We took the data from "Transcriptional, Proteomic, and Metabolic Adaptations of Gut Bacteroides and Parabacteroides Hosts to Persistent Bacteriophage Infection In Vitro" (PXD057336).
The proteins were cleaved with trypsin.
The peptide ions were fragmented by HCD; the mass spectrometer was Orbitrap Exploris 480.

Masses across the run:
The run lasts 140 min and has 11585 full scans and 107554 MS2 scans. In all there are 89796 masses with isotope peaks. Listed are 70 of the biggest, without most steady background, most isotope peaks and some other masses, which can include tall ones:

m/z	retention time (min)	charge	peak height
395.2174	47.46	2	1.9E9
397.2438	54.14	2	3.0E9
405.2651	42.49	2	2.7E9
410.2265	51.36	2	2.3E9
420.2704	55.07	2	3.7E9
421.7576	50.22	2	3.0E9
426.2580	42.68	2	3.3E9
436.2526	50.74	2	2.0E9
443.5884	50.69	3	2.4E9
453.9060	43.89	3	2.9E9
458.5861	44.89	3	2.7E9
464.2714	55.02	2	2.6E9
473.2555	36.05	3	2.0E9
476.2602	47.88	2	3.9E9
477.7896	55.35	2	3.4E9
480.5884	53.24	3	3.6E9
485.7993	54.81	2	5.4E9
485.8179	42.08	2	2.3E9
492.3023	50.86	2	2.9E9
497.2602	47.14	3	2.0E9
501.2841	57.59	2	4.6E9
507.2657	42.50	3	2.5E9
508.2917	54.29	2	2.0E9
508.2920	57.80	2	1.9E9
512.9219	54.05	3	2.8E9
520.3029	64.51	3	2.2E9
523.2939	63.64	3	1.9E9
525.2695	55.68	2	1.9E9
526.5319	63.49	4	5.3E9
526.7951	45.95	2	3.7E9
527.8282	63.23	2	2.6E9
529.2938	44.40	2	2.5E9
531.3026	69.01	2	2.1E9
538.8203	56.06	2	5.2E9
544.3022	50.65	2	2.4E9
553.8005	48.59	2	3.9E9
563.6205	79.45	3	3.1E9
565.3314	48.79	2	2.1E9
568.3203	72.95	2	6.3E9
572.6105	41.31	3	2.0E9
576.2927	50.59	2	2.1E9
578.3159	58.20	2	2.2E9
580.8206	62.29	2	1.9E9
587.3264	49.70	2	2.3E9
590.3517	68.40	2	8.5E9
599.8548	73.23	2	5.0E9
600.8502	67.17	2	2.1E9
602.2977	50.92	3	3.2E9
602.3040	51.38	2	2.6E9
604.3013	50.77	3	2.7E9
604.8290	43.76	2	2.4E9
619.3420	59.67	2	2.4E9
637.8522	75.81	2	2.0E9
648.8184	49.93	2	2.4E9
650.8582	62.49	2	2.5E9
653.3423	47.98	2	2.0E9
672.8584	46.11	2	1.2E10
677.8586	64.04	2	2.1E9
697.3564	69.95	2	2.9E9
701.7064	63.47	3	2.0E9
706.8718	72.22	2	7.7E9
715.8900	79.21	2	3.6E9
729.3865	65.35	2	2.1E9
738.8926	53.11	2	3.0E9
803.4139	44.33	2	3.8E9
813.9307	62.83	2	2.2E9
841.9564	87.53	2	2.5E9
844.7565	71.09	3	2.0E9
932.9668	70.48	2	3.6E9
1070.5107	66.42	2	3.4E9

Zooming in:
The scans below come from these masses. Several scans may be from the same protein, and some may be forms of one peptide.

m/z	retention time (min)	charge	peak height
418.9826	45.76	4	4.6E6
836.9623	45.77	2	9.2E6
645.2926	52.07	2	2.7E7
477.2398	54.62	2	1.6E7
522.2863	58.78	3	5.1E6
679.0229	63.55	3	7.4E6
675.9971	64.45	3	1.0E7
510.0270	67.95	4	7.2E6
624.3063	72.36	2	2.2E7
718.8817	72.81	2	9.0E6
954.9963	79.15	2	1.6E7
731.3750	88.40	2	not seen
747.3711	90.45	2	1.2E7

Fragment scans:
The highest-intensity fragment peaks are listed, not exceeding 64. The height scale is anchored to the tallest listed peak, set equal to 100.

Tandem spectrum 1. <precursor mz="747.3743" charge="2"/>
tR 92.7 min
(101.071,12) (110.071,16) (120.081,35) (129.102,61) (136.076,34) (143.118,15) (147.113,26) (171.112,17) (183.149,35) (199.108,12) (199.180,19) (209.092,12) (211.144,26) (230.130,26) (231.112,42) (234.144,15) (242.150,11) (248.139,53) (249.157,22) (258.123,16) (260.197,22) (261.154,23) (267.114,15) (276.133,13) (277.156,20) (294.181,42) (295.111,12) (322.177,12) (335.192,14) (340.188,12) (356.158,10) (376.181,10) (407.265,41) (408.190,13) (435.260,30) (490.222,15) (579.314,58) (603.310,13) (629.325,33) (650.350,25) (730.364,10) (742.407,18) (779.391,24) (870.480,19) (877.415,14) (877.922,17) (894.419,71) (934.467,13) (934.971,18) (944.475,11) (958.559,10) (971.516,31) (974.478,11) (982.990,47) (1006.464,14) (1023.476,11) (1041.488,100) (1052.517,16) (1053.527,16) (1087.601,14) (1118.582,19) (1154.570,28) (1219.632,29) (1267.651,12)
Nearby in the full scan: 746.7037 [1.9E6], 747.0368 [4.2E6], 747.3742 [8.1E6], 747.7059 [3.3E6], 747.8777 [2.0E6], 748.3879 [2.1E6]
Peptide call: EPLLFDEAPFTSK
Conf.: 0.90
Source protein: DUF3078 domain-containing protein (EAJ06_11445, A0A4Q5HFH4, Bacteroides intestinalis)
Peak annotations:
(101.071,12) [?] (110.071,16) [?] (120.081,35) [imm(F)] (129.102,61) [y1-H2O] (136.076,34) [?] (143.118,15) [?] (147.113,26) [y1] (171.112,17) [?] (183.149,35) [?] (199.108,12) [a2] (199.180,19) [?] (209.092,12) [b2-H2O] (211.144,26) [?] (230.130,26) [?] (231.112,42) [?] (234.144,15) [y2] (242.150,11) [?] (248.139,53) [?] (249.157,22) [?] (258.123,16) [?] (260.197,22) [?] (261.154,23) [?] (267.114,15) [?] (276.133,13) [?] (277.156,20) [?] (294.181,42) [?] (295.111,12) [?] (322.177,12) [b3-H2O] (335.192,14) [y3] (340.188,12) [b3] (356.158,10) [?] (376.181,10) [?] (407.265,41) [?] (408.190,13) [?] (435.260,30) [b4-H2O] (490.222,15) [?] (579.314,58) [y5] (603.310,13) [?] (629.325,33) [?] (650.350,25) [y6] (730.364,10) [?] (742.407,18) [?] (779.391,24) [y7] (870.480,19) [?] (877.415,14) [?] (877.922,17) [?] (894.419,71) [y8] (934.467,13) [?] (934.971,18) [?] (944.475,11) [?] (958.559,10) [?] (971.516,31) [?] (974.478,11) [?] (982.990,47) [?] (1006.464,14) [?] (1023.476,11) [y9-H2O] (1041.488,100) [y9] (1052.517,16) [?] (1053.527,16) [?] (1087.601,14) [?] (1118.582,19) [?] (1154.570,28) [y10] (1219.632,29) [?] (1267.651,12) [y11]
Probable co-eluting peptide: QFPLVDSEHEINNLLNDNK/3 at m/z 747.04, with y2 261.154, b2 276.133, y3 376.181, y4 490.222, y5 603.310, y8 944.475

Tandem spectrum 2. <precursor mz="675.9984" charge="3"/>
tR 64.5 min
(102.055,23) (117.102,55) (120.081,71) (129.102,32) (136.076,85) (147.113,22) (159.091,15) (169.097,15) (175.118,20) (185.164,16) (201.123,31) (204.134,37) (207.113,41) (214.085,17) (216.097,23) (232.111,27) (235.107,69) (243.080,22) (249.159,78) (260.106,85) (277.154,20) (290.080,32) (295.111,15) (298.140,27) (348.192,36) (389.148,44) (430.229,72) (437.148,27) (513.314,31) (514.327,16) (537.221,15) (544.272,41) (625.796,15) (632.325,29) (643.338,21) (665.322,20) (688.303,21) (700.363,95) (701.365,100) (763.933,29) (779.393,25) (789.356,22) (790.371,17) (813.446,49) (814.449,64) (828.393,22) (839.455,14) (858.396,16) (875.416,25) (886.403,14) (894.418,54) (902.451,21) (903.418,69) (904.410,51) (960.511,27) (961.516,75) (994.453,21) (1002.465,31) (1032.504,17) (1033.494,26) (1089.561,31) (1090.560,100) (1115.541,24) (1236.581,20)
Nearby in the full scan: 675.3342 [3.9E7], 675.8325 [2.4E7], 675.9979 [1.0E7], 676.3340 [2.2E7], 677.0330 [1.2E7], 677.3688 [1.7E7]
Peptide call: YIGNKDVNEVDFGLEEGK
Conf.: 0.90
Source protein: DUF3078 domain-containing protein (EAJ06_11445, A0A4Q5HFH4, Bacteroides intestinalis)
Peak annotations:
(102.055,23) [imm(E)] (117.102,55) [?] (120.081,71) [imm(F)] (129.102,32) [y1-H2O] (136.076,85) [imm(Y)] (147.113,22) [y1] (159.091,15) [?] (169.097,15) [?] (175.118,20) [?] (185.164,16) [?] (201.123,31) [?] (204.134,37) [y2] (207.113,41) [?] (214.085,17) [?] (216.097,23) [?] (232.111,27) [?] (235.107,69) [?] (243.080,22) [?] (249.159,78) [a2] (260.106,85) [?] (277.154,20) [b2] (290.080,32) [?] (295.111,15) [?] (298.140,27) [?] (348.192,36) [?] (389.148,44) [?] (430.229,72) [?] (437.148,27) [?] (513.314,31) [?] (514.327,16) [?] (537.221,15) [?] (544.272,41) [?] (625.796,15) [?] (632.325,29) [y6] (643.338,21) [?] (665.322,20) [?] (688.303,21) [?] (700.363,95) [?] (701.365,100) [?] (763.933,29) [?] (779.393,25) [y7] (789.356,22) [?] (790.371,17) [?] (813.446,49) [?] (814.449,64) [?] (828.393,22) [?] (839.455,14) [?] (858.396,16) [?] (875.416,25) [y16++] (886.403,14) [?] (894.418,54) [y8] (902.451,21) [?] (903.418,69) [b16-NH3++] (904.410,51) [?] (960.511,27) [?] (961.516,75) [?] (994.453,21) [?] (1002.465,31) [?] (1032.504,17) [?] (1033.494,26) [b9] (1089.561,31) [?] (1090.560,100) [?] (1115.541,24) [b10-NH3] (1236.581,20) [y11]

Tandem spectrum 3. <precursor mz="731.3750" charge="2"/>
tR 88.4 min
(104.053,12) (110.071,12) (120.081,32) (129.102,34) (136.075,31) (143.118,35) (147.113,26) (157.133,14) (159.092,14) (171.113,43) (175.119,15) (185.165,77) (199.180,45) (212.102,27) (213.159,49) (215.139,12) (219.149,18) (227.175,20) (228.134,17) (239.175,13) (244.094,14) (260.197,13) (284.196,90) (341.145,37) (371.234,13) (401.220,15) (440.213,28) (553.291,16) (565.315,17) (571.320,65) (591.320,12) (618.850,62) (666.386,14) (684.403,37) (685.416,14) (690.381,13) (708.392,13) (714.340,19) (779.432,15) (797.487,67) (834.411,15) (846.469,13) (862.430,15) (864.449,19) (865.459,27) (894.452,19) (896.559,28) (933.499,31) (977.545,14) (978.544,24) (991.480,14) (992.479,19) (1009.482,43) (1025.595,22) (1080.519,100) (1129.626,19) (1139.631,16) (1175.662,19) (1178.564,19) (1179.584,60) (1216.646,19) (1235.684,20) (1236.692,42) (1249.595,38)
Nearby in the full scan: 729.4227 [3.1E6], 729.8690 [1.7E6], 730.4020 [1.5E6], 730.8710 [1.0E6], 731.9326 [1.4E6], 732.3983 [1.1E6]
Peptide call: IVAWEDELMQVK via the M+1 peak
Conf.: 0.80
Runners-up: anything else - 0.20
Source protein: DUF3078 domain-containing protein (EAJ06_11445, A0A4Q5HFH4, Bacteroides intestinalis), if the peptide is right
Peak annotations:
(104.053,12) [imm(M)] (110.071,12) [?] (120.081,32) [?] (129.102,34) [y1-H2O] (136.075,31) [?] (143.118,35) [?] (147.113,26) [y1] (157.133,14) [?] (159.092,14) [imm(W)] (171.113,43) [?] (175.119,15) [?] (185.165,77) [a2] (199.180,45) [?] (212.102,27) [?] (213.159,49) [b2] (215.139,12) [?] (219.149,18) [?] (227.175,20) [?] (228.134,17) [?] (239.175,13) [?] (244.094,14) [?] (260.197,13) [?] (284.196,90) [b3] (341.145,37) [?] (371.234,13) [?] (401.220,15) [?] (440.213,28) [?] (553.291,16) [?] (565.315,17) [?] (571.320,65) [?] (591.320,12) [?] (618.850,62) [?] (666.386,14) [?] (684.403,37) [?] (685.416,14) [?] (690.381,13) [?] (708.392,13) [?] (714.340,19) [b6] (779.432,15) [?] (797.487,67) [?] (834.411,15) [?] (846.469,13) [?] (862.430,15) [y7] (864.449,19) [?] (865.459,27) [?] (894.452,19) [?] (896.559,28) [?] (933.499,31) [?] (977.545,14) [?] (978.544,24) [?] (991.480,14) [y8] (992.479,19) [y8 M+1] (1009.482,43) [?] (1025.595,22) [?] (1080.519,100) [?] (1129.626,19) [?] (1139.631,16) [?] (1175.662,19) [?] (1178.564,19) [?] (1179.584,60) [?] (1216.646,19) [?] (1235.684,20) [?] (1236.692,42) [?] (1249.595,38) [?]

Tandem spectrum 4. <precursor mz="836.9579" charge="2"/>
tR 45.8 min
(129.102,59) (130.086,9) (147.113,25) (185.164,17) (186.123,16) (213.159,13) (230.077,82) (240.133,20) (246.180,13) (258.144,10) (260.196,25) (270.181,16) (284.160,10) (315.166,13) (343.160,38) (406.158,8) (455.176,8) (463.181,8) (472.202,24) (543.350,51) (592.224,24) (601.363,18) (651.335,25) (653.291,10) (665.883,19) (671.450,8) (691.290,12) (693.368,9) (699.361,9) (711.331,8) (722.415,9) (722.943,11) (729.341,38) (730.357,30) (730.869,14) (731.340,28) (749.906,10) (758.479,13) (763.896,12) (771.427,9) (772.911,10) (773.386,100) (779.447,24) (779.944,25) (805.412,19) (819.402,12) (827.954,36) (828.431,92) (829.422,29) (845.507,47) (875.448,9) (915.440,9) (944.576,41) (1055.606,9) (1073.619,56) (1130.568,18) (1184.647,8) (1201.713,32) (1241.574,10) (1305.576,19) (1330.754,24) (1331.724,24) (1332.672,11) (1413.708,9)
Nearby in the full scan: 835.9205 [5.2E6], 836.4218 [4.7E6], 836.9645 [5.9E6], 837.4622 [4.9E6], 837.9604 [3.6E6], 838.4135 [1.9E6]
Peptide call: DNIEKEVSSKPSVIK
Conf.: 0.50
Runners-up: DNIEKEVSSKPSVLK - 0.50
Source protein: DUF3078 domain-containing protein (EAJ06_11445, A0A4Q5HFH4, Bacteroides intestinalis)
Peak annotations (first sequence):
(129.102,59) [y1-H2O] (130.086,9) [y1-NH3] (147.113,25) [y1] (185.164,17) [int. VI-CO] (186.123,16) [?] (213.159,13) [int. VI] (230.077,82) [b2] (240.133,20) [int. EK-H2O] (246.180,13) [?] (258.144,10) [int. EK] (260.196,25) [y2] (270.181,16) [?] (284.160,10) [int. PSV] (315.166,13) [a3] (343.160,38) [b3] (406.158,8) [?] (455.176,8) [b4-NH3] (463.181,8) [?] (472.202,24) [b4] (543.350,51) [y5] (592.224,24) [?] (601.363,18) [y11++] (651.335,25) [?] (653.291,10) [?] (665.883,19) [y12++] (671.450,8) [y6] (691.290,12) [?] (693.368,9) [?] (699.361,9) [?] (711.331,8) [b6-H2O] (722.415,9) [?] (722.943,11) [?] (729.341,38) [b6] (730.357,30) [?] (730.869,14) [?] (731.340,28) [?] (749.906,10) [?] (758.479,13) [y7] (763.896,12) [?] (771.427,9) [?] (772.911,10) [?] (773.386,100) [?] (779.447,24) [y14++] (779.944,25) [y14++ M+1] (805.412,19) [?] (819.402,12) [?] (827.954,36) [prec-H2O++] (828.431,92) [?] (829.422,29) [?] (845.507,47) [y8] (875.448,9) [?] (915.440,9) [b8] (944.576,41) [y9] (1055.606,9) [y10-H2O] (1073.619,56) [y10] (1130.568,18) [b10] (1184.647,8) [?] (1201.713,32) [y11] (1241.574,10) [?] (1305.576,19) [?] (1330.754,24) [y12] (1331.724,24) [?] (1332.672,11) [?] (1413.708,9) [b13]

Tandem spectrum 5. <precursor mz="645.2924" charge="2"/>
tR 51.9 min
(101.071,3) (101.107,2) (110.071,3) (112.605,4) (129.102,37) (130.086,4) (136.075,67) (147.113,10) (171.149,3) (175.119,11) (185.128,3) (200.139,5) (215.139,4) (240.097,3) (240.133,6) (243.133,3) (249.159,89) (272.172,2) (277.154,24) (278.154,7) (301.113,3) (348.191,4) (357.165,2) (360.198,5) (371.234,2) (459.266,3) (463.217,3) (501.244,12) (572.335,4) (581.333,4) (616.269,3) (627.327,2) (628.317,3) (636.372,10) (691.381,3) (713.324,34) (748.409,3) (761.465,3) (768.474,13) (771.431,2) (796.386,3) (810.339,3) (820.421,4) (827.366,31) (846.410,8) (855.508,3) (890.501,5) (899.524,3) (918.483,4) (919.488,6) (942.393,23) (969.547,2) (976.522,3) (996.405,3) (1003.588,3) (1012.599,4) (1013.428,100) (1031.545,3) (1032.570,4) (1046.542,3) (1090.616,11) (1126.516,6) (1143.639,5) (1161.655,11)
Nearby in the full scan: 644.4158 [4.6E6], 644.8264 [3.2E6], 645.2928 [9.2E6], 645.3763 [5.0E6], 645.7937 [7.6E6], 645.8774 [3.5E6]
Peptide call: YIADNPDYYR
Conf.: 0.99
Source protein: DUF3078 domain-containing protein (EAJ06_11445, A0A4Q5HFH4, Bacteroides intestinalis)
Peak annotations:
(101.071,3) [?] (101.107,2) [?] (110.071,3) [?] (112.605,4) [?] (129.102,37) [?] (130.086,4) [?] (136.075,67) [imm(Y)] (147.113,10) [?] (171.149,3) [?] (175.119,11) [y1] (185.128,3) [int. IA] (200.139,5) [?] (215.139,4) [?] (240.097,3) [?] (240.133,6) [?] (243.133,3) [?] (249.159,89) [a2] (272.172,2) [?] (277.154,24) [b2] (278.154,7) [?] (301.113,3) [int. ADN] (348.191,4) [b3] (357.165,2) [y5++] (360.198,5) [?] (371.234,2) [?] (459.266,3) [?] (463.217,3) [b4] (501.244,12) [y3] (572.335,4) [?] (581.333,4) [?] (616.269,3) [y4] (627.327,2) [?] (628.317,3) [?] (636.372,10) [?] (691.381,3) [?] (713.324,34) [y5] (748.409,3) [?] (761.465,3) [?] (768.474,13) [?] (771.431,2) [?] (796.386,3) [?] (810.339,3) [y6-NH3] (820.421,4) [?] (827.366,31) [y6] (846.410,8) [?] (855.508,3) [?] (890.501,5) [?] (899.524,3) [?] (918.483,4) [?] (919.488,6) [?] (942.393,23) [y7] (969.547,2) [?] (976.522,3) [?] (996.405,3) [y8-NH3] (1003.588,3) [?] (1012.599,4) [?] (1013.428,100) [y8] (1031.545,3) [?] (1032.570,4) [?] (1046.542,3) [?] (1090.616,11) [?] (1126.516,6) [y9] (1143.639,5) [?] (1161.655,11) [?]
Probable co-eluting peptide: KASLEIEKLMK/2 at m/z 645.38, with y1 147.113, b2 200.139, y2 278.154, y7 890.501, b8 899.524, y8 1003.588, b9 1012.599, y9 1090.616, b10 1143.639, y10 1161.655

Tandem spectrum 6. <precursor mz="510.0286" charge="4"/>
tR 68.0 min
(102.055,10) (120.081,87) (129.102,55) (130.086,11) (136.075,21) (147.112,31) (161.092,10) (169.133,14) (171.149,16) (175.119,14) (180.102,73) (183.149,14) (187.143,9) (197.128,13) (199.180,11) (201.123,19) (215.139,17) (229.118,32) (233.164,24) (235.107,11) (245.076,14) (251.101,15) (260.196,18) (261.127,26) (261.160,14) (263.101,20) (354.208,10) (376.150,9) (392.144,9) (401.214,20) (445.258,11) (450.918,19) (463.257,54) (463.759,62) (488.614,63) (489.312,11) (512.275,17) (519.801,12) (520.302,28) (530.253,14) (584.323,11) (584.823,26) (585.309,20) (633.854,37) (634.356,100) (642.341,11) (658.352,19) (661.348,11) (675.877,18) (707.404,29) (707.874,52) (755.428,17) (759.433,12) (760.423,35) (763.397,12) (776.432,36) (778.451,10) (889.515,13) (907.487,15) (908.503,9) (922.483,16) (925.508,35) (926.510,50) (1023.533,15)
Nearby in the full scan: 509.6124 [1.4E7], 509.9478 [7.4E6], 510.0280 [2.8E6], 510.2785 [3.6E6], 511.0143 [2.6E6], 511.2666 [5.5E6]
Peptide call: TSVKEPLLFDEAPFTSKK
Conf.: 0.90
Source protein: DUF3078 domain-containing protein (EAJ06_11445, A0A4Q5HFH4, Bacteroides intestinalis)
Peak annotations:
(102.055,10) [imm(E)] (120.081,87) [imm(F)] (129.102,55) [y1-H2O] (130.086,11) [y1-NH3] (136.075,21) [?] (147.112,31) [y1] (161.092,10) [a2] (169.133,14) [?] (171.149,16) [?] (175.119,14) [?] (180.102,73) [?] (183.149,14) [?] (187.143,9) [?] (197.128,13) [?] (199.180,11) [?] (201.123,19) [?] (215.139,17) [?] (229.118,32) [?] (233.164,24) [?] (235.107,11) [?] (245.076,14) [?] (251.101,15) [?] (260.196,18) [?] (261.127,26) [?] (261.160,14) [?] (263.101,20) [?] (354.208,10) [y6++] (376.150,9) [?] (392.144,9) [?] (401.214,20) [?] (445.258,11) [?] (450.918,19) [?] (463.257,54) [?] (463.759,62) [?] (488.614,63) [?] (489.312,11) [?] (512.275,17) [?] (519.801,12) [?] (520.302,28) [?] (530.253,14) [?] (584.323,11) [?] (584.823,26) [?] (585.309,20) [?] (633.854,37) [?] (634.356,100) [?] (642.341,11) [b6] (658.352,19) [?] (661.348,11) [?] (675.877,18) [?] (707.404,29) [y6] (707.874,52) [?] (755.428,17) [b7] (759.433,12) [?] (760.423,35) [y7-H2O] (763.397,12) [?] (776.432,36) [?] (778.451,10) [y7] (889.515,13) [?] (907.487,15) [y8] (908.503,9) [?] (922.483,16) [?] (925.508,35) [?] (926.510,50) [?] (1023.533,15) [?]
Probable co-eluting peptide: IM[Oxidation]VELPGIKEPER/3 at m/z 509.61, with y1 175.119, b2 261.127, y3 401.214, y4 530.253, y5 658.352, y8 925.508

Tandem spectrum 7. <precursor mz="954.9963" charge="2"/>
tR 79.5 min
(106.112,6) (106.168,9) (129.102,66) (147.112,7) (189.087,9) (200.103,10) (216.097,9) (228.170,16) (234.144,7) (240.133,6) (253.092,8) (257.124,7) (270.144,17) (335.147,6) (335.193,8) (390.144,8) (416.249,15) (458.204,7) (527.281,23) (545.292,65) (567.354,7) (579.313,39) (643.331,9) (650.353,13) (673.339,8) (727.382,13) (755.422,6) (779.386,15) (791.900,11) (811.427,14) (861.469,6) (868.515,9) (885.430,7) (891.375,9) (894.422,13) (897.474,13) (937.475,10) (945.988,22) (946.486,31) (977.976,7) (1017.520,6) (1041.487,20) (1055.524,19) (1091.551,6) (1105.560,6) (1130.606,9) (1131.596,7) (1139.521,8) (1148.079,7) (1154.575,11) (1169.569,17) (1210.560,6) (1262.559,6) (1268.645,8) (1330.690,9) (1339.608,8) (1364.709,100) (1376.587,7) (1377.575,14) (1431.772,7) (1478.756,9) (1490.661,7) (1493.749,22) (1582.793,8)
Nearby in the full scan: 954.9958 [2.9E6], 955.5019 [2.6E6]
Compared with scan 6, this peptide measures about 128.11 Da lighter. The peaks in common include that scan's b7 and y1. Moved by the same mass: scan 6's y7 to 650.353 (y6 here), y8 to 779.386 (y7 here).
Peptide call: TSVKEPLLFDEAPFTSK
Conf.: 0.99
Source protein: DUF3078 domain-containing protein (EAJ06_11445, A0A4Q5HFH4, Bacteroides intestinalis)
Peak annotations:
(106.112,6) [?] (106.168,9) [?] (129.102,66) [y1-H2O] (147.112,7) [y1] (189.087,9) [b2] (200.103,10) [?] (216.097,9) [?] (228.170,16) [int. VK] (234.144,7) [y2] (240.133,6) [?] (253.092,8) [?] (257.124,7) [?] (270.144,17) [b3-H2O] (335.147,6) [?] (335.193,8) [y3] (390.144,8) [?] (416.249,15) [b4] (458.204,7) [?] (527.281,23) [b5-H2O] (545.292,65) [b5] (567.354,7) [?] (579.313,39) [y5] (643.331,9) [?] (650.353,13) [y6] (673.339,8) [?] (727.382,13) [?] (755.422,6) [b7] (779.386,15) [y7] (791.900,11) [?] (811.427,14) [y14++] (861.469,6) [?] (868.515,9) [b8] (885.430,7) [?] (891.375,9) [?] (894.422,13) [y8] (897.474,13) [?] (937.475,10) [?] (945.988,22) [prec-H2O++] (946.486,31) [prec-NH3++] (977.976,7) [?] (1017.520,6) [?] (1041.487,20) [y9] (1055.524,19) [?] (1091.551,6) [?] (1105.560,6) [?] (1130.606,9) [b10] (1131.596,7) [?] (1139.521,8) [?] (1148.079,7) [?] (1154.575,11) [y10] (1169.569,17) [?] (1210.560,6) [?] (1262.559,6) [?] (1268.645,8) [?] (1330.690,9) [b12] (1339.608,8) [?] (1364.709,100) [y12] (1376.587,7) [?] (1377.575,14) [?] (1431.772,7) [?] (1478.756,9) [?] (1490.661,7) [?] (1493.749,22) [y13] (1582.793,8) [?]

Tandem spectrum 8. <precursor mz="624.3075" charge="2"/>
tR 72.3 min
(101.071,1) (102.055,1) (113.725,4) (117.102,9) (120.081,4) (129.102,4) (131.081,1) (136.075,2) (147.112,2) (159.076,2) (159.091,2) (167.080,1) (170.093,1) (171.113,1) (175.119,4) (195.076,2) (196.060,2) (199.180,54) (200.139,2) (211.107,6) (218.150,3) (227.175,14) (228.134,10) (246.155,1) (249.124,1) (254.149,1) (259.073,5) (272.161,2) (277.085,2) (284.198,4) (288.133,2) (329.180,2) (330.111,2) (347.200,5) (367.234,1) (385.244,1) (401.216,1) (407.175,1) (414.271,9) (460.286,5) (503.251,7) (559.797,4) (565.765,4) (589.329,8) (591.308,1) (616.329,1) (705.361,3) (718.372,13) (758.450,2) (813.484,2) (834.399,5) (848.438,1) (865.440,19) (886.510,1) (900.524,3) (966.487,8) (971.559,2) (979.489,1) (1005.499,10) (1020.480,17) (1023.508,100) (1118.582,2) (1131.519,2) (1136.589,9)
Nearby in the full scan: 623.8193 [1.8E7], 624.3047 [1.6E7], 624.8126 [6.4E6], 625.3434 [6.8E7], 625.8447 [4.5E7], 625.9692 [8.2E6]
Peptide call: VQWENMLEAK
Conf.: 0.90
Source protein: DUF3078 domain-containing protein (EAJ06_11445, A0A4Q5HFH4, Bacteroides intestinalis)
Peak annotations:
(101.071,1) [imm(Q)] (102.055,1) [imm(E)] (113.725,4) [?] (117.102,9) [?] (120.081,4) [?] (129.102,4) [y1-H2O] (131.081,1) [?] (136.075,2) [?] (147.112,2) [y1] (159.076,2) [?] (159.091,2) [imm(W)] (167.080,1) [?] (170.093,1) [?] (171.113,1) [?] (175.119,4) [?] (195.076,2) [?] (196.060,2) [?] (199.180,54) [?] (200.139,2) [a2] (211.107,6) [b2-NH3] (218.150,3) [y2] (227.175,14) [?] (228.134,10) [b2] (246.155,1) [?] (249.124,1) [?] (254.149,1) [?] (259.073,5) [?] (272.161,2) [?] (277.085,2) [?] (284.198,4) [?] (288.133,2) [?] (329.180,2) [y3-H2O] (330.111,2) [?] (347.200,5) [?] (367.234,1) [?] (385.244,1) [?] (401.216,1) [?] (407.175,1) [?] (414.271,9) [?] (460.286,5) [?] (503.251,7) [?] (559.797,4) [?] (565.765,4) [y9-H2O++] (589.329,8) [?] (591.308,1) [?] (616.329,1) [?] (705.361,3) [y6] (718.372,13) [?] (758.450,2) [?] (813.484,2) [?] (834.399,5) [y7] (848.438,1) [?] (865.440,19) [?] (886.510,1) [?] (900.524,3) [?] (966.487,8) [?] (971.559,2) [?] (979.489,1) [?] (1005.499,10) [?] (1020.480,17) [y8] (1023.508,100) [?] (1118.582,2) [?] (1131.519,2) [y9-NH3] (1136.589,9) [?]

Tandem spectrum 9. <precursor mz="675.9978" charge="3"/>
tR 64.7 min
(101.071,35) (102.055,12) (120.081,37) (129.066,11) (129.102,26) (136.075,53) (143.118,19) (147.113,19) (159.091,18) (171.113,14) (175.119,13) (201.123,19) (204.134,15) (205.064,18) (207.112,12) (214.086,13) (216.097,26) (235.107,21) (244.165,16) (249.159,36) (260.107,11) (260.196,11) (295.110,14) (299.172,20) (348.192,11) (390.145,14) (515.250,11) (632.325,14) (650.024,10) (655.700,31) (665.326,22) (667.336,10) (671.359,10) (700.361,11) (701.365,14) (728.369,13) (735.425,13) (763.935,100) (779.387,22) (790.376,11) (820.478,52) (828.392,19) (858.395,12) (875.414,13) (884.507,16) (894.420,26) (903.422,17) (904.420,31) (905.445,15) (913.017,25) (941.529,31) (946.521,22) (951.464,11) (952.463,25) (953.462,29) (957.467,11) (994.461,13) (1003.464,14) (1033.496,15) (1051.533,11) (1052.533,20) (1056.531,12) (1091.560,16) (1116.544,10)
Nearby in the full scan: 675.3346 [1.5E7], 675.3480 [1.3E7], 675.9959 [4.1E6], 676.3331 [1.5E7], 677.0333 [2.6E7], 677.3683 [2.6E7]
Same precursor as scan 2 and at about the same time. The peaks in common include scan 2's b9, y1, y2, y6, y7, y8 and y16++.
Peptide call: YIGNKDVNEVDFGLEEGK
Conf.: 0.90
Source protein: DUF3078 domain-containing protein (EAJ06_11445, A0A4Q5HFH4, Bacteroides intestinalis)
Peak annotations:
(101.071,35) [?] (102.055,12) [imm(E)] (120.081,37) [imm(F)] (129.066,11) [?] (129.102,26) [y1-H2O] (136.075,53) [imm(Y)] (143.118,19) [?] (147.113,19) [y1] (159.091,18) [?] (171.113,14) [?] (175.119,13) [?] (201.123,19) [?] (204.134,15) [y2] (205.064,18) [?] (207.112,12) [?] (214.086,13) [?] (216.097,26) [?] (235.107,21) [?] (244.165,16) [?] (249.159,36) [a2] (260.107,11) [?] (260.196,11) [?] (295.110,14) [?] (299.172,20) [?] (348.192,11) [?] (390.145,14) [?] (515.250,11) [?] (632.325,14) [y6] (650.024,10) [?] (655.700,31) [?] (665.326,22) [?] (667.336,10) [?] (671.359,10) [?] (700.361,11) [?] (701.365,14) [?] (728.369,13) [?] (735.425,13) [?] (763.935,100) [?] (779.387,22) [y7] (790.376,11) [?] (820.478,52) [?] (828.392,19) [?] (858.395,12) [?] (875.414,13) [y16++] (884.507,16) [?] (894.420,26) [y8] (903.422,17) [b16-NH3++] (904.420,31) [?] (905.445,15) [?] (913.017,25) [?] (941.529,31) [?] (946.521,22) [?] (951.464,11) [?] (952.463,25) [?] (953.462,29) [?] (957.467,11) [?] (994.461,13) [?] (1003.464,14) [?] (1033.496,15) [b9] (1051.533,11) [?] (1052.533,20) [?] (1056.531,12) [?] (1091.560,16) [?] (1116.544,10) [?]

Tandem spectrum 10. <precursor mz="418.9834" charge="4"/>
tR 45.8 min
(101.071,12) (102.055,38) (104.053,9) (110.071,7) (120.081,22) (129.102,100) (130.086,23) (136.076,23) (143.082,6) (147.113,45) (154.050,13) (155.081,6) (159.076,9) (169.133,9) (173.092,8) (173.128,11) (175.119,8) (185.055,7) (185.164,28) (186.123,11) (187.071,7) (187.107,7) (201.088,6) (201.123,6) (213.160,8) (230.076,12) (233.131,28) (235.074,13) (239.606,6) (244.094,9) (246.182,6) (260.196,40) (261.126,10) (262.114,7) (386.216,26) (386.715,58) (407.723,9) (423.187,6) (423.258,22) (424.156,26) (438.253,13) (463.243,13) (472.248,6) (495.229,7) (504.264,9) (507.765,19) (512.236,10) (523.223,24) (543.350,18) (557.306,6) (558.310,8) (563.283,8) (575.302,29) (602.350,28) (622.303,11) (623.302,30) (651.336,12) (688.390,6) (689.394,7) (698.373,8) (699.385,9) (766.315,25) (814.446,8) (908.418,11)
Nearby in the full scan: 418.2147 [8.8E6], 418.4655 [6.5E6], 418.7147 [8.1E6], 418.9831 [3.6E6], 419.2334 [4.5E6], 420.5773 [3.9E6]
Peptide call: DNIEKEVSSKPSVIK
Conf.: 0.45
Runners-up: DNIEKEVSSKPSVLK - 0.45
Source protein: DUF3078 domain-containing protein (EAJ06_11445, A0A4Q5HFH4, Bacteroides intestinalis)
Peak annotations (first sequence):
(101.071,12) [?] (102.055,38) [imm(E)] (104.053,9) [?] (110.071,7) [?] (120.081,22) [?] (129.102,100) [y1-H2O] (130.086,23) [y1-NH3] (136.076,23) [?] (143.082,6) [?] (147.113,45) [y1] (154.050,13) [?] (155.081,6) [?] (159.076,9) [?] (169.133,9) [?] (173.092,8) [?] (173.128,11) [?] (175.119,8) [?] (185.055,7) [?] (185.164,28) [?] (186.123,11) [?] (187.071,7) [?] (187.107,7) [?] (201.088,6) [?] (201.123,6) [?] (213.160,8) [?] (230.076,12) [b2] (233.131,28) [?] (235.074,13) [?] (239.606,6) [?] (244.094,9) [?] (246.182,6) [?] (260.196,40) [y2] (261.126,10) [?] (262.114,7) [?] (386.216,26) [?] (386.715,58) [?] (407.723,9) [?] (423.187,6) [?] (423.258,22) [y8++] (424.156,26) [?] (438.253,13) [?] (463.243,13) [?] (472.248,6) [?] (495.229,7) [?] (504.264,9) [?] (507.765,19) [?] (512.236,10) [?] (523.223,24) [?] (543.350,18) [y5] (557.306,6) [?] (558.310,8) [prec+++] (563.283,8) [?] (575.302,29) [?] (602.350,28) [?] (622.303,11) [?] (623.302,30) [?] (651.336,12) [?] (688.390,6) [?] (689.394,7) [?] (698.373,8) [?] (699.385,9) [?] (766.315,25) [?] (814.446,8) [?] (908.418,11) [?]

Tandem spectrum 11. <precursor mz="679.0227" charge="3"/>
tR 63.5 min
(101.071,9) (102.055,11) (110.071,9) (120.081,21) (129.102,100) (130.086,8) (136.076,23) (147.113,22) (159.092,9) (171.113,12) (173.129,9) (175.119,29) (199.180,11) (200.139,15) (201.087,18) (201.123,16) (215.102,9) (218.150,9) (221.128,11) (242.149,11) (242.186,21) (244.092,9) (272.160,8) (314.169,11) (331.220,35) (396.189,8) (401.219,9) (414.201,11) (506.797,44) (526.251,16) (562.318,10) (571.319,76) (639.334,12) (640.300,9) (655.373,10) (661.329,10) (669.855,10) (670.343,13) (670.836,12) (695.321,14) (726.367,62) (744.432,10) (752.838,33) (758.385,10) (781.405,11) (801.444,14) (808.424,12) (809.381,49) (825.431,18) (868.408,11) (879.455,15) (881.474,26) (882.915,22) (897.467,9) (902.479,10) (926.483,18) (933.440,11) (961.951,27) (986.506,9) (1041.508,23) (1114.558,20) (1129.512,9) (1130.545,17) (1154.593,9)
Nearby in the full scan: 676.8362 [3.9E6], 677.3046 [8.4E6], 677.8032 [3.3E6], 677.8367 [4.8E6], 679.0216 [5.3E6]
Peptide call: LKPGSATPELDTVSISYEK
Conf.: 0.99
Source protein: DUF3078 domain-containing protein (EAJ06_11445, A0A4Q5HFH4, Bacteroides intestinalis)
Peak annotations:
(101.071,9) [?] (102.055,11) [imm(E)] (110.071,9) [?] (120.081,21) [?] (129.102,100) [y1-H2O] (130.086,8) [y1-NH3] (136.076,23) [imm(Y)] (147.113,22) [y1] (159.092,9) [?] (171.113,12) [?] (173.129,9) [?] (175.119,29) [?] (199.180,11) [?] (200.139,15) [?] (201.087,18) [?] (201.123,16) [?] (215.102,9) [?] (218.150,9) [?] (221.128,11) [?] (242.149,11) [b5++] (242.186,21) [b2] (244.092,9) [?] (272.160,8) [?] (314.169,11) [?] (331.220,35) [?] (396.189,8) [?] (401.219,9) [?] (414.201,11) [int. PGSAT] (506.797,44) [?] (526.251,16) [y4] (562.318,10) [?] (571.319,76) [?] (639.334,12) [y5] (640.300,9) [?] (655.373,10) [b7] (661.329,10) [?] (669.855,10) [?] (670.343,13) [?] (670.836,12) [?] (695.321,14) [?] (726.367,62) [y6] (744.432,10) [?] (752.838,33) [?] (758.385,10) [?] (781.405,11) [?] (801.444,14) [?] (808.424,12) [?] (809.381,49) [?] (825.431,18) [y7] (868.408,11) [?] (879.455,15) [?] (881.474,26) [b9] (882.915,22) [?] (897.467,9) [?] (902.479,10) [?] (926.483,18) [y8] (933.440,11) [?] (961.951,27) [?] (986.506,9) [?] (1041.508,23) [y9] (1114.558,20) [?] (1129.512,9) [?] (1130.545,17) [?] (1154.593,9) [y10]

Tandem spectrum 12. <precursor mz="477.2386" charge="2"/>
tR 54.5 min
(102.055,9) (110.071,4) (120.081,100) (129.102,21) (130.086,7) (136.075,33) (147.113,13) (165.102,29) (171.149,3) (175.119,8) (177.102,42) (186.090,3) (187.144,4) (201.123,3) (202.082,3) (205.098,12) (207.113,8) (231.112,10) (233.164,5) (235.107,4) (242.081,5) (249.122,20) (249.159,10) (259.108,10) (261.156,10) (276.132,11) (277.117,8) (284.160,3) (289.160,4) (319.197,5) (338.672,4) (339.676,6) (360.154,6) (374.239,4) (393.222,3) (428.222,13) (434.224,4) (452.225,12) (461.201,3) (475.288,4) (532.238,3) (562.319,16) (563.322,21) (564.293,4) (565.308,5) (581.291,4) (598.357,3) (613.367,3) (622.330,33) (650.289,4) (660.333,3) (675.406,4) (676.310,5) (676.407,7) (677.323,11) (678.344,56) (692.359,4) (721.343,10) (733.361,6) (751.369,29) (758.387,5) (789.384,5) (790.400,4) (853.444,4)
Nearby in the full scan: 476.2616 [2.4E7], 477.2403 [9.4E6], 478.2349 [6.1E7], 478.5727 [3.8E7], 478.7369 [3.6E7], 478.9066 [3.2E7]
Peptide call: FQPFDTAK
Conf.: 0.99
Source protein: DUF3078 domain-containing protein (EAJ06_11445, A0A4Q5HFH4, Bacteroides intestinalis)
Peak annotations:
(102.055,9) [?] (110.071,4) [?] (120.081,100) [imm(F)] (129.102,21) [y1-H2O] (130.086,7) [y1-NH3] (136.075,33) [?] (147.113,13) [y1] (165.102,29) [?] (171.149,3) [?] (175.119,8) [?] (177.102,42) [?] (186.090,3) [?] (187.144,4) [?] (201.123,3) [y2-NH3] (202.082,3) [?] (205.098,12) [?] (207.113,8) [?] (231.112,10) [?] (233.164,5) [?] (235.107,4) [?] (242.081,5) [?] (249.122,20) [?] (249.159,10) [?] (259.108,10) [b2-NH3] (261.156,10) [?] (276.132,11) [b2] (277.117,8) [?] (284.160,3) [?] (289.160,4) [?] (319.197,5) [y3] (338.672,4) [?] (339.676,6) [y6++] (360.154,6) [int. PFD] (374.239,4) [?] (393.222,3) [?] (428.222,13) [?] (434.224,4) [y4] (452.225,12) [?] (461.201,3) [int. PFDT] (475.288,4) [?] (532.238,3) [int. PFDTA] (562.319,16) [?] (563.322,21) [?] (564.293,4) [?] (565.308,5) [?] (581.291,4) [y5] (598.357,3) [?] (613.367,3) [?] (622.330,33) [?] (650.289,4) [?] (660.333,3) [y6-H2O] (675.406,4) [?] (676.310,5) [?] (676.407,7) [?] (677.323,11) [?] (678.344,56) [y6] (692.359,4) [?] (721.343,10) [?] (733.361,6) [?] (751.369,29) [?] (758.387,5) [?] (789.384,5) [y7-NH3] (790.400,4) [?] (853.444,4) [?]
Probable co-eluting peptide: GFEGLYNR/2 at m/z 478.23, with y1 175.119, b2 205.098, y2 289.160, y3 452.225, y4 565.308, y5 622.330, y6 751.369

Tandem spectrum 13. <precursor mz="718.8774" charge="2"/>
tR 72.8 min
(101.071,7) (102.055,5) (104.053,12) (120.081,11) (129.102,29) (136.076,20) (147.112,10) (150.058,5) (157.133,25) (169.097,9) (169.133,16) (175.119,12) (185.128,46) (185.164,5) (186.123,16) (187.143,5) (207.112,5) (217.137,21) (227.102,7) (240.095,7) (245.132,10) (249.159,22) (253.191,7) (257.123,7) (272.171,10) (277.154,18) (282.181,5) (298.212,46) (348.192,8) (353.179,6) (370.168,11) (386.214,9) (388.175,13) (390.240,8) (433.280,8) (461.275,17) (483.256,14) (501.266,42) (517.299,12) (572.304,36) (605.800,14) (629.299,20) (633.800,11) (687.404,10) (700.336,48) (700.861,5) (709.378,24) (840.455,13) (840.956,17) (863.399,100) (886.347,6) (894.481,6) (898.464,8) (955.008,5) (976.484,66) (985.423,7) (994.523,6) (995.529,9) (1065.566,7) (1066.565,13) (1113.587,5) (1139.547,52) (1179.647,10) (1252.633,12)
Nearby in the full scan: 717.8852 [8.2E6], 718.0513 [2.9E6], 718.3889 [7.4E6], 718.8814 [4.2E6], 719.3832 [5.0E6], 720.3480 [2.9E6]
Peptide call: ALLYLYANENPR
Conf.: 0.99
Source protein: DUF3078 domain-containing protein (EAJ06_11445, A0A4Q5HFH4, Bacteroides intestinalis)
Peak annotations:
(101.071,7) [?] (102.055,5) [imm(E)] (104.053,12) [?] (120.081,11) [?] (129.102,29) [?] (136.076,20) [imm(Y)] (147.112,10) [?] (150.058,5) [?] (157.133,25) [a2] (169.097,9) [?] (169.133,16) [?] (175.119,12) [y1] (185.128,46) [b2] (185.164,5) [?] (186.123,16) [?] (187.143,5) [?] (207.112,5) [?] (217.137,21) [?] (227.102,7) [?] (240.095,7) [?] (245.132,10) [?] (249.159,22) [int. LY-CO] (253.191,7) [?] (257.123,7) [?] (272.171,10) [y2] (277.154,18) [int. LY] (282.181,5) [?] (298.212,46) [b3] (348.192,8) [int. LYA] (353.179,6) [?] (370.168,11) [?] (386.214,9) [y3] (388.175,13) [?] (390.240,8) [int. LLY] (433.280,8) [a4] (461.275,17) [b4] (483.256,14) [?] (501.266,42) [?] (517.299,12) [?] (572.304,36) [?] (605.800,14) [?] (629.299,20) [y5] (633.800,11) [?] (687.404,10) [?] (700.336,48) [y6] (700.861,5) [?] (709.378,24) [?] (840.455,13) [?] (840.956,17) [?] (863.399,100) [y7] (886.347,6) [?] (894.481,6) [?] (898.464,8) [?] (955.008,5) [?] (976.484,66) [y8] (985.423,7) [?] (994.523,6) [?] (995.529,9) [?] (1065.566,7) [?] (1066.565,13) [?] (1113.587,5) [?] (1139.547,52) [y9] (1179.647,10) [?] (1252.633,12) [y10]

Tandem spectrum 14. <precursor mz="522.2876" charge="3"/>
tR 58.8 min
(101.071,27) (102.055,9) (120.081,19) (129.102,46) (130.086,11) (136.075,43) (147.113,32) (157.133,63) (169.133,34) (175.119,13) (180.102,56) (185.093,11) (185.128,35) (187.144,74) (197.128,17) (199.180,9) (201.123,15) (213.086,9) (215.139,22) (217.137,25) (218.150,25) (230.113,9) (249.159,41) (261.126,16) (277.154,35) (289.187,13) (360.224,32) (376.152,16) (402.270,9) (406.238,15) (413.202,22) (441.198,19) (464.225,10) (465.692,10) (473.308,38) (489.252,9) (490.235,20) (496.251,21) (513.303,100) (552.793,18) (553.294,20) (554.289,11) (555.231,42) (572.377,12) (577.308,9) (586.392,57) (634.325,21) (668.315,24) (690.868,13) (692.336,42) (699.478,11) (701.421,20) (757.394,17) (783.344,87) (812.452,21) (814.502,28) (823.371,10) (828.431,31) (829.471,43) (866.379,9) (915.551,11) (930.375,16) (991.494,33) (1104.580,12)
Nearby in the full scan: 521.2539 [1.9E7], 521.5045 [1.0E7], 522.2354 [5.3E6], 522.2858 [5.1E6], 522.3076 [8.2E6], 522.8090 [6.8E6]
Relative to scan 13, this peptide measures about 128.10 Da heavier. Recurring here: scan 13's b2. Moved by the same mass: scan 13's y5 to 757.394 (y6 here), y6 to 828.431 (y7 here), y7 to 991.494 (y8 here), y8 to 1104.580 (y9 here).
Peptide call: ALLYLYANENPRK
Conf.: 0.99
Source protein: DUF3078 domain-containing protein (EAJ06_11445, A0A4Q5HFH4, Bacteroides intestinalis)
Peak annotations:
(101.071,27) [?] (102.055,9) [imm(E)] (120.081,19) [?] (129.102,46) [y1-H2O] (130.086,11) [y1-NH3] (136.075,43) [imm(Y)] (147.113,32) [y1] (157.133,63) [a2] (169.133,34) [?] (175.119,13) [?] (180.102,56) [?] (185.093,11) [?] (185.128,35) [b2] (187.144,74) [?] (197.128,17) [?] (199.180,9) [?] (201.123,15) [?] (213.086,9) [?] (215.139,22) [?] (217.137,25) [?] (218.150,25) [?] (230.113,9) [?] (249.159,41) [?] (261.126,16) [?] (277.154,35) [?] (289.187,13) [?] (360.224,32) [?] (376.152,16) [?] (402.270,9) [?] (406.238,15) [?] (413.202,22) [?] (441.198,19) [?] (464.225,10) [?] (465.692,10) [?] (473.308,38) [?] (489.252,9) [?] (490.235,20) [?] (496.251,21) [y8++] (513.303,100) [?] (552.793,18) [y9++] (553.294,20) [y9++ M+1] (554.289,11) [?] (555.231,42) [?] (572.377,12) [?] (577.308,9) [?] (586.392,57) [?] (634.325,21) [y10++] (668.315,24) [?] (690.868,13) [y11++] (692.336,42) [?] (699.478,11) [?] (701.421,20) [?] (757.394,17) [y6] (783.344,87) [?] (812.452,21) [?] (814.502,28) [?] (823.371,10) [?] (828.431,31) [y7] (829.471,43) [?] (866.379,9) [?] (915.551,11) [?] (930.375,16) [?] (991.494,33) [y8] (1104.580,12) [y9]
Probable co-eluting peptide: QTDILIAAAK/2 at m/z 522.31, with y2 218.150, b2 230.113, y3 289.187, y4 360.224, y5 473.308, y6 586.392, y7 699.478, y8 814.502, y9 915.551

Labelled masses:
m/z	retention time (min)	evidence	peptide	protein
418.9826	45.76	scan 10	DNIEKEVSSKPSVIK (I or L uncertain)	DUF3078 domain-containing protein (A0A4Q5HFH4)
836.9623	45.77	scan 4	DNIEKEVSSKPSVIK (I or L uncertain)	DUF3078 domain-containing protein (A0A4Q5HFH4)
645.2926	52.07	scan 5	YIADNPDYYR	DUF3078 domain-containing protein (A0A4Q5HFH4)
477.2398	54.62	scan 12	FQPFDTAK	DUF3078 domain-containing protein (A0A4Q5HFH4)
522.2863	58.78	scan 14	ALLYLYANENPRK	DUF3078 domain-containing protein (A0A4Q5HFH4)
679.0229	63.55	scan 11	LKPGSATPELDTVSISYEK	DUF3078 domain-containing protein (A0A4Q5HFH4)
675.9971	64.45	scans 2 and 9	YIGNKDVNEVDFGLEEGK	DUF3078 domain-containing protein (A0A4Q5HFH4)
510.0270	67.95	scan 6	TSVKEPLLFDEAPFTSKK	DUF3078 domain-containing protein (A0A4Q5HFH4)
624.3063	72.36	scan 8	VQWENMLEAK	DUF3078 domain-containing protein (A0A4Q5HFH4)
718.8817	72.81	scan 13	ALLYLYANENPR	DUF3078 domain-containing protein (A0A4Q5HFH4)
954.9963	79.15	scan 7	TSVKEPLLFDEAPFTSK	DUF3078 domain-containing protein (A0A4Q5HFH4)
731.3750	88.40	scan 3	IVAWEDELMQVK via the M+1 peak (uncertain)	DUF3078 domain-containing protein (A0A4Q5HFH4), if the peptide is right
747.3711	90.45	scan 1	EPLLFDEAPFTSK	DUF3078 domain-containing protein (A0A4Q5HFH4)

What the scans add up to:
- Scans 1, 2, 4, 5, 6, 7, 8, 9, 10, 11, 12, 13 and 14: 11 peptides of DUF3078 domain-containing protein (EAJ06_11445, A0A4Q5HFH4, Bacteroides intestinalis). These scans cover residues 55-73, 90-99, 121-146, 155-167, 183-197, 266-275 and 373-390 of its 480 residues. Scan 3 may belong here too.